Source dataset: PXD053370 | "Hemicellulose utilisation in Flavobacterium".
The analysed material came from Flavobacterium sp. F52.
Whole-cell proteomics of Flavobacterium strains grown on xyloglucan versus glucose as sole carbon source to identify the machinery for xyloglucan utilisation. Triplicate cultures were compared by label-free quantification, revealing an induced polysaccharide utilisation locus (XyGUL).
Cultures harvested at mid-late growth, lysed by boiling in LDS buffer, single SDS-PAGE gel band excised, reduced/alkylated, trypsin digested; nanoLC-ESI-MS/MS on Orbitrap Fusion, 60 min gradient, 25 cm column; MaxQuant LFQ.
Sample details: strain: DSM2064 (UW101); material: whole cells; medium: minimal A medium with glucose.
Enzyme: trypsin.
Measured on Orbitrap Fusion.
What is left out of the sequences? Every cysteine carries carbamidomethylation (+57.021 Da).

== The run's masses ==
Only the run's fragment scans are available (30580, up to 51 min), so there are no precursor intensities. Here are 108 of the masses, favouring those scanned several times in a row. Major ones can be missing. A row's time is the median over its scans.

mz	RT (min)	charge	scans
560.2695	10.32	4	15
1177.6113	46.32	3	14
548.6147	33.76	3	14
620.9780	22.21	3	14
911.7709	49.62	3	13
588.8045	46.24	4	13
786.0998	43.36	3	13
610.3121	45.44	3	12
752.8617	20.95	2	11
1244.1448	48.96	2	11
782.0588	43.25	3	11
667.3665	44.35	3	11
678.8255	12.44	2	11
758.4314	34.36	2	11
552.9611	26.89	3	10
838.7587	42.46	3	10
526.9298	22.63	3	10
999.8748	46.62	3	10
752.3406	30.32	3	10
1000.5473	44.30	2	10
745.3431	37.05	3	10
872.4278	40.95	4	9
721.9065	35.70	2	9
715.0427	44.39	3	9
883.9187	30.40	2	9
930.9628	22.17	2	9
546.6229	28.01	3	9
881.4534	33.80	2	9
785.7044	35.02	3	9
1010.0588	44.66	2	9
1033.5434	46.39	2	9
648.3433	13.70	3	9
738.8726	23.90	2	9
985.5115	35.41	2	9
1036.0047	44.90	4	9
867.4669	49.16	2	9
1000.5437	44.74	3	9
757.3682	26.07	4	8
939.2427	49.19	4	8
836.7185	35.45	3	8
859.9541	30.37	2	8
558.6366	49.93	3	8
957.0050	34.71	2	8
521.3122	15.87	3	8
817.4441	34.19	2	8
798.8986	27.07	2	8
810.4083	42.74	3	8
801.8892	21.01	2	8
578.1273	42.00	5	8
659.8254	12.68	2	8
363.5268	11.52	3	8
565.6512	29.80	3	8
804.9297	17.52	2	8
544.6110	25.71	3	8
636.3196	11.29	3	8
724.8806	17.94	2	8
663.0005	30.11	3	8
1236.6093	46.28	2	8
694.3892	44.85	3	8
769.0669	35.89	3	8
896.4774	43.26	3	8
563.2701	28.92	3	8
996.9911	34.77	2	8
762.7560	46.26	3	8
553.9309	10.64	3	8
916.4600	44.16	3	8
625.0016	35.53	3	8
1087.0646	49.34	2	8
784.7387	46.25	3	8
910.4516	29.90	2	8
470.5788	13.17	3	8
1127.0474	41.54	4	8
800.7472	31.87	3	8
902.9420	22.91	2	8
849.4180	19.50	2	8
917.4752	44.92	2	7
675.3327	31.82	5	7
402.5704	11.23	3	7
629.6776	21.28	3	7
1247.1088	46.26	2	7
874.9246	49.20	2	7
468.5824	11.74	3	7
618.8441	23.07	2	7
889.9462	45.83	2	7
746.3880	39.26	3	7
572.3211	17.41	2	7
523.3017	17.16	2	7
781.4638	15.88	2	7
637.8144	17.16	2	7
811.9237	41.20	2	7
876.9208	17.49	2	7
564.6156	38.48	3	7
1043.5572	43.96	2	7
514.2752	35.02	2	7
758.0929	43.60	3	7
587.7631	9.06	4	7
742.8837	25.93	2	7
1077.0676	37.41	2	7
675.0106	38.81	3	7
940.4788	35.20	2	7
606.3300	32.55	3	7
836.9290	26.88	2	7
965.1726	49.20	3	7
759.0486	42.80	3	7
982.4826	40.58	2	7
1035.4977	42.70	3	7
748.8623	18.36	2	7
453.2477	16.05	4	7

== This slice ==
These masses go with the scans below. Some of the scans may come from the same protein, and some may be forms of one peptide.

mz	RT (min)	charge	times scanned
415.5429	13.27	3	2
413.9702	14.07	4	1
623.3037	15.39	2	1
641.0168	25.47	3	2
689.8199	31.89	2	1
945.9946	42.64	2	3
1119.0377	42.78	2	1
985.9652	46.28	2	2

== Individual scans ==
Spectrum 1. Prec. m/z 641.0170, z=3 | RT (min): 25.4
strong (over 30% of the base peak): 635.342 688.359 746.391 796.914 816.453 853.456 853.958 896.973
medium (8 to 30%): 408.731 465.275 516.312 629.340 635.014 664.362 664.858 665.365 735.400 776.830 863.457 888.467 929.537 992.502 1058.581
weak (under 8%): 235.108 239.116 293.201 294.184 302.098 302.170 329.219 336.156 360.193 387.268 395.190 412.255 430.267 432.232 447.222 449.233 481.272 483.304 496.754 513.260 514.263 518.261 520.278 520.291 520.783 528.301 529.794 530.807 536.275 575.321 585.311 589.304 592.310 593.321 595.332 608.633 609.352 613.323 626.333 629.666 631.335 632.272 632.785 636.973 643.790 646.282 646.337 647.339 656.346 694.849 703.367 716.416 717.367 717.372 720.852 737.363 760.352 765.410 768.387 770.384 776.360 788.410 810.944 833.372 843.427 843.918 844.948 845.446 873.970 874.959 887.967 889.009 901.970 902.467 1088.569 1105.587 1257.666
Ions assigned: y3 +LVR (387.268), y4 +E (516.312), y5 +D (631.335), y6 +G (688.359), y7 +K (816.453), y7^2 (408.731), y8 +L (929.537), y8^2 (465.275), y9 +E (1058.581), y9^2 (529.794), y11 +AQ (1257.666), y11^2 (629.340), y12^2 +A (664.858), y13^2 +Y (746.391), y14^2 +T (796.914), y15^2 +L (853.456), y16^2 +S (896.973), b3 +KSL (329.219), b4 +T (430.267), b5 +Y (593.321), b6 +A (664.362), b7 +A (735.400), b8 +Q (863.457), b8^2 (432.232), b9 +E (992.502), b9^2 (496.754), b10 +L (1105.587), b13^2 +KGD (703.367), b16^2 +ELV (873.970), y5-H2O (613.323), y9-H2O^2 (520.783), y10-NH3^2 (585.311), y12-NH3^2 (656.346), y15-NH3^2 (844.948), y16-H2O^2 (887.967), y16-NH3^2 (888.467), b4-H2O (412.255), b5-H2O (575.321), b6-NH3 (647.339), b8-H2O (845.446), b10-NH3 (1088.569), b13-NH3^2 (694.849), precursor-H2O^3 (635.014), precursor-NH3^3 (635.342), int YA (235.108), int GDE (302.098), int SLT (302.170), int TYA (336.156), y12^2 M+1 (665.365), y15^2 M+1 (853.958)
Match: KSLTYAAQELKGDELVR
Estimated confidence: 0.99
Source protein: TonB-dependent Receptor Plug Domain protein (BB050_03029, A0AAC9D1N5, Flavobacterium anhuiense)

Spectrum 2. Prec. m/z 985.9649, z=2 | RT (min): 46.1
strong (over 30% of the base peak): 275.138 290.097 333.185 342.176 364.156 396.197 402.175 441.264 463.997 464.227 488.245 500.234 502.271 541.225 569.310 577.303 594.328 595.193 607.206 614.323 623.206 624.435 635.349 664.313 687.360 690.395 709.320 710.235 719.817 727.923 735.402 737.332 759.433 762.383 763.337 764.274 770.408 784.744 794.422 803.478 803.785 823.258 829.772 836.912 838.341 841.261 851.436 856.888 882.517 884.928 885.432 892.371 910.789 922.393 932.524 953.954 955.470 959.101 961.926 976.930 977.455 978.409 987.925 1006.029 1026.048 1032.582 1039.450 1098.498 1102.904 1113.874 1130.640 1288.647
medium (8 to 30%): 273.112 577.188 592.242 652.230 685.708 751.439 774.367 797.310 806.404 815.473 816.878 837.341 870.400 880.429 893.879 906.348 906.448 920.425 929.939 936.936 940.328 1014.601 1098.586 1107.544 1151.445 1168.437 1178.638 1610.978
Ions assigned: y3 +TGR (333.185), y4 +M (464.227), y5 +L (577.303), y6 +L (690.395), y7 +L (803.478), y8 +E (932.524), y10 +VV (1130.640), y13^2 +M(ox)DM (762.383), y16^2 +SAS (884.928), b3 +SDS (290.097), b6 +ASM(ox) (595.193), b7 +D (710.235), b8 +M (841.261), b9 +V (940.328), b11 +VE (1168.437), b6-H2O (577.188), b8-H2O (823.258), precursor-CH4SO^2 (953.954), precursor-NH3^2 (977.455), int VVEL (441.264), y16^2 M+1 (885.432)
Match: SDSASM(ox)DMVVELLLMTGR
Estimated confidence: 0.98

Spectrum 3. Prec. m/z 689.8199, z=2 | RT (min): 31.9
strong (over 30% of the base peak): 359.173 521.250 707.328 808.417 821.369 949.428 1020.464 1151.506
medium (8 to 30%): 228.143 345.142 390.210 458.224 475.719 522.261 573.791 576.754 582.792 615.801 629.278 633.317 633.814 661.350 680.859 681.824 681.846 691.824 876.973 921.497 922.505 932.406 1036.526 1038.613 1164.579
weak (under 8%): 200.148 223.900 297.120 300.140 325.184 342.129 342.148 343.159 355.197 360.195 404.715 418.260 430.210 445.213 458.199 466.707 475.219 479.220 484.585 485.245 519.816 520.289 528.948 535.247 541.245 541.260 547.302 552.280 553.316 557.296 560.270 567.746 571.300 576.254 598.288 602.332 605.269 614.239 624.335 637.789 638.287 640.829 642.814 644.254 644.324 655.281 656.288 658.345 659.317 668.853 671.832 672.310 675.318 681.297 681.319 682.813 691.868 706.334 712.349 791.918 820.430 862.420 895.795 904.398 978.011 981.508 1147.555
Ions assigned: y3 +TNR (390.210), y4 +M (521.250), y5 +W (707.328), y6 +N (821.369), y7 +Q (949.428), y7^2 (475.219), y8 +A (1020.464), y9 +M (1151.506), y9^2 (576.254), b3 +NLM (359.173), b4 +A (430.210), b6 +QN (672.310), y7-NH3 (932.406), y7-NH3^2 (466.707), y9-NH3^2 (567.746), b3-NH3 (342.148), b5-NH3 (541.245), b6-NH3 (655.281)
Match: NLMAQNWMTNR
Estimated confidence: 0.99
Source protein: TonB-dependent Receptor Plug Domain protein (BB050_03029, A0AAC9D1N5, Flavobacterium anhuiense)
Looks chimeric with: ITQDIFNESLAK/2 at m/z 689.86, with b4 (458.224), y6 (661.350), y7 (808.417), y8 (921.497), y9 (1036.526), y10 (1164.579)

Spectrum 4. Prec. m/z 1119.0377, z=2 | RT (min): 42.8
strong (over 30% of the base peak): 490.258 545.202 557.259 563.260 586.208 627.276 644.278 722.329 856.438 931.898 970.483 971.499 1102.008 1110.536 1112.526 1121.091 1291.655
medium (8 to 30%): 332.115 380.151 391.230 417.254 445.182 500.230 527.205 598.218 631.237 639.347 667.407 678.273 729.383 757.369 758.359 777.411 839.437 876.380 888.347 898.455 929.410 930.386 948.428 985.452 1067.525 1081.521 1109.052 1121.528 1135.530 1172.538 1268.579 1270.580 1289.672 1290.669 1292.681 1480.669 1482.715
Ions assigned: y7 (777.411), y13 (1480.669), b6 (557.259), b7 +S (644.278), b8 +L (757.369), b9 +V (856.438), b10 +N (970.483), b11 +P (1067.525), precursor-NH3^2 (1110.536)
Match: DGGDVISLVNPDDYEGMTVLK
Estimated confidence: 0.90
Source protein: TonB-dependent Receptor Plug Domain protein (BB050_03029, A0AAC9D1N5, Flavobacterium anhuiense)

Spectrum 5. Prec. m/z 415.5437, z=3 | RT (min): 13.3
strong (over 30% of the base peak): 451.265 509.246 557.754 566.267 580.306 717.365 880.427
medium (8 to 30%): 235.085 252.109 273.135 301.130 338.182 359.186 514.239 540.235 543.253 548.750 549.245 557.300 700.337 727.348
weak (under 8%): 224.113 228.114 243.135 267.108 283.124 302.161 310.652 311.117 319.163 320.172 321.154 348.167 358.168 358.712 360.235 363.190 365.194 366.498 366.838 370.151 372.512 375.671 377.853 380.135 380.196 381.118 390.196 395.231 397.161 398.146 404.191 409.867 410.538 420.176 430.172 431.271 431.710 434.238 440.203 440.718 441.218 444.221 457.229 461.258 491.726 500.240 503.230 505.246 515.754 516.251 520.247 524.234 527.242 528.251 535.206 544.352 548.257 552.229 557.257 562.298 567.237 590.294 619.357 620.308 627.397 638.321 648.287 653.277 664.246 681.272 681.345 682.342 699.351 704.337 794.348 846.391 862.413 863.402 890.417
Ions assigned: y2 +YR (338.182), y3 +L (451.265), y4 +E (580.306), y5 +H (717.365), y5^2 (359.186), y6 +Y (880.427), y6^2 (440.718), y7^2 +H (509.246), y8^2 +N (566.267), b3 +INH (365.194), b4 +Y (528.251), b6 +HE (794.348), y2-H2O (320.172), y2-NH3 (321.154), y3-NH3 (434.238), y4-H2O (562.298), y5-H2O (699.351), y5-NH3 (700.337), y6-H2O (862.413), y6-NH3 (863.402), y6-H2O^2 (431.710), y7-H2O^2 (500.240), y8-H2O^2 (557.257), y8-NH3^2 (557.754), b3-NH3 (348.167), b5-NH3 (648.287), b7-NH3 (890.417), b8-NH3^2 (527.242), precursor-NH3^3 (409.867), int NH-CO (224.113), int EL (243.135), int NH (252.109), int HE (267.108), int HY-CO (273.135), int HY (301.130), int YHE (430.172), int YHEL (543.253), int NHYH (552.229)
Match: INHYHELYR
Estimated confidence: 0.99

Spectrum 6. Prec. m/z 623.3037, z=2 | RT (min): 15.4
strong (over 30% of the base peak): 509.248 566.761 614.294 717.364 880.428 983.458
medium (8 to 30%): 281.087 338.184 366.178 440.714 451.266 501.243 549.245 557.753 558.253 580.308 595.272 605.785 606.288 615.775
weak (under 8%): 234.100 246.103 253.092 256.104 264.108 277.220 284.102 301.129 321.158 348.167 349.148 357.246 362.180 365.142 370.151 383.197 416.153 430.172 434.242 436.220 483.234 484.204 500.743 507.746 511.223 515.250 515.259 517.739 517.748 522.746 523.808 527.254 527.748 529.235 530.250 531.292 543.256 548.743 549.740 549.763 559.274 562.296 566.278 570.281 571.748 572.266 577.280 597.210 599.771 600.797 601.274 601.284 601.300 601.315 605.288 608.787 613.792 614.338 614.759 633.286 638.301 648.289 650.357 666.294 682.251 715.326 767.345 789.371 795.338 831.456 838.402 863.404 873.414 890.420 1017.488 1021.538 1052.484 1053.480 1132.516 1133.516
Against scan 5, the neutral mass is about 0.98 Da heavier. Shared peaks include scan 5's y2, y3, y4, y5, y6, y6^2 and y7^2. Shifted by that mass, divided by the ion's charge: scan 5's b3 to 366.178, b4 to 529.235, b6 to 795.338, y8^2 to 566.761.
Ions assigned: y2 +YR (338.184), y3 +L (451.266), y4 +E (580.308), y5 +H (717.364), y6 +Y (880.428), y6^2 (440.714), y7 +H (1017.488), y7^2 (509.248), y8 +N(deam) (1132.516), y8^2 (566.761), b3 +IN(deam)H (366.178), b4 +Y (529.235), b5 +H (666.294), b6 +E (795.338), y2-NH3 (321.158), y3-NH3 (434.242), y4-H2O (562.296), y6-NH3 (863.404), y8-H2O^2 (557.753), y8-NH3^2 (558.253), b3-H2O (348.167), b3-NH3 (349.148), b4-H2O (511.223), b5-H2O (648.289), b7-H2O (890.420), b8-H2O (1053.480), a4 (501.243), a5 (638.301), a6 (767.345), precursor-H2O^2 (614.294), int N(deam)H (253.092), int HY (301.129), int N(deam)HY (416.153), int YHE (430.172), int YHEL (543.256)
Match: IN(deam)HYHELYR
Estimated confidence: 0.99

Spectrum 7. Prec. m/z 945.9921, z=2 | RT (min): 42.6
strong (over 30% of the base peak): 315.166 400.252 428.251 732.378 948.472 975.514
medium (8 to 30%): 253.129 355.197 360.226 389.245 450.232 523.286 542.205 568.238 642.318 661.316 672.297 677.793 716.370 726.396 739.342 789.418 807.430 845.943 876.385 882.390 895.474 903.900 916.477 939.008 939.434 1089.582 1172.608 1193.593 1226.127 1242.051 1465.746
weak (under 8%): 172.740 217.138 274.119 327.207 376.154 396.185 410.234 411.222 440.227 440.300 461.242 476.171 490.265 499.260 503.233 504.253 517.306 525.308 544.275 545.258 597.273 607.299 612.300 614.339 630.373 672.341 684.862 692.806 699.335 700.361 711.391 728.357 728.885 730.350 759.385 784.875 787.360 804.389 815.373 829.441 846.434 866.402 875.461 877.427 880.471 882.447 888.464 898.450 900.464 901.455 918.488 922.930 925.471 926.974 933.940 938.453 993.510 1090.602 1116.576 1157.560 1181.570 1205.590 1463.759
Ions assigned: y3 +IEK (389.245), y9 (975.514), y13 (1463.759), y13^2 (732.378), y15^2 +NL (845.943), y16^2 +V (895.474), b3 +TVN (315.166), b4 +L (428.251), b5 +P (525.308), b8 +DYI (916.477), y6-NH3 (661.316), b4-H2O (410.234), b4-NH3 (411.222), int PDY (376.154)
Match: TVNLPDYIPLSMSAIEK
Estimated confidence: 0.90

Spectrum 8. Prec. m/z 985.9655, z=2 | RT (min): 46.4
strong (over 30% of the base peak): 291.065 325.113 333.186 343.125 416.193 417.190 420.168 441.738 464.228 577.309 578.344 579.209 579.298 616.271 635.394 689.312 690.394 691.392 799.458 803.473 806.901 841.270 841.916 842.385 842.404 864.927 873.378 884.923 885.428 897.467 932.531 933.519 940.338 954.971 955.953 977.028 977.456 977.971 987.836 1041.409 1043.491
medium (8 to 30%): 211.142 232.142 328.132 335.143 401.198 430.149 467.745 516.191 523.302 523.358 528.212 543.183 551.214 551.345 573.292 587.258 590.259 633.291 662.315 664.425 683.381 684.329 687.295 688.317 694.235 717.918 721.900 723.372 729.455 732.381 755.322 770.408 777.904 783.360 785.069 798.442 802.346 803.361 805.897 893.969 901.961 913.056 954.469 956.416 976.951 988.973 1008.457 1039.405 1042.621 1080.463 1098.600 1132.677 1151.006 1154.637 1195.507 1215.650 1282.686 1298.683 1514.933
The same precursor as scan 2 and at about the same time. A modification may sit on another residue here, which would move the fragments between the two sites. Recurring here: scan 2's b9, y3, y4, y5, y6, y7, y8 and y16^2.
Ions assigned: y2 +GR (232.142), y3 +T (333.186), y4 +M (464.228), y5 +L (577.309), y6 +L (690.394), y7 +L (803.473), y8 +E (932.531), y14^2 (805.897), y16^2 +SA (884.923), b6 (579.209), b7 +D (694.235), b8 +M(ox) (841.270), b9 +V (940.338), b10 +V (1039.405), b4-H2O (343.125), b5-H2O (430.149), a6 (551.214), precursor-H2O^2 (976.951), precursor-NH3^2 (977.456), y16^2 M+1 (885.428)
Match: SDSASMDM(ox)VVELLLMTGR
Estimated confidence: 0.95
Lower-ranked matches: SDSASM(ox)DMVVELLLMTGR, 0.05
Positional isomers that this scan does not fully resolve.

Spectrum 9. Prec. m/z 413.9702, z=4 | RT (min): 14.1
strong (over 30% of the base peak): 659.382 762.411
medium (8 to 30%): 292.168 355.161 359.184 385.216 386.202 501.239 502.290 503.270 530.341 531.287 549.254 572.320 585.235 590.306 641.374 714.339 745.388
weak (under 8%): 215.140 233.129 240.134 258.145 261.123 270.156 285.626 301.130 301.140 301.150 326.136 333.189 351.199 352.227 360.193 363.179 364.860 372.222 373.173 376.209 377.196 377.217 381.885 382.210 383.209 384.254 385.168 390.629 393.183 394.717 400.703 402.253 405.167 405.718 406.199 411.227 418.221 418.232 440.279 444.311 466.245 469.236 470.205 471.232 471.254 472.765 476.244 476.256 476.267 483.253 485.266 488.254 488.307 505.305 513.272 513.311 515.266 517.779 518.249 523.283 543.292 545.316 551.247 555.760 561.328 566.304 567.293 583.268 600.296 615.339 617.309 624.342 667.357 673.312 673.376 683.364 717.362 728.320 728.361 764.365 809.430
Ions assigned: y4 (502.290), y5^2 +Y (333.189), y6 +P (762.411), b5 (501.239), b6 +V (600.296), y2-NH3 (258.145), y3-H2O (385.216), y3-NH3 (386.202), y4-NH3 (485.266), y6-NH3 (745.388), b6-NH3 (583.268), b7-H2O^2 (373.173), b10-H2O^2 (567.293), b11-NH3^2 (617.309)
Match: AEKDGVYKPYVQQK
Estimated confidence: 0.90

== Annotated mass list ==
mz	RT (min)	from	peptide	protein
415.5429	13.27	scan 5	INHYHELYR	-
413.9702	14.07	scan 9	AEKDGVYKPYVQQK	-
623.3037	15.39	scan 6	IN(deam)HYHELYR	-
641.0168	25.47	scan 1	KSLTYAAQELKGDELVR	TonB-dependent Receptor Plug Domain protein (A0AAC9D1N5)
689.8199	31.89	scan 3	NLMAQNWMTNR	TonB-dependent Receptor Plug Domain protein (A0AAC9D1N5)
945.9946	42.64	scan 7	TVNLPDYIPLSMSAIEK	-
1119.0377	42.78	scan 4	DGGDVISLVNPDDYEGMTVLK	TonB-dependent Receptor Plug Domain protein (A0AAC9D1N5)
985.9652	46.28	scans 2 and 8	SDSASM(ox)DMVVELLLMTGR	-

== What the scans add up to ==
- Scans 1, 3 and 4: 3 peptides of TonB-dependent Receptor Plug Domain protein (BB050_03029, A0AAC9D1N5, Flavobacterium anhuiense). These scans cover residues 115-131, 206-226 and 412-422 of its 1010 residues.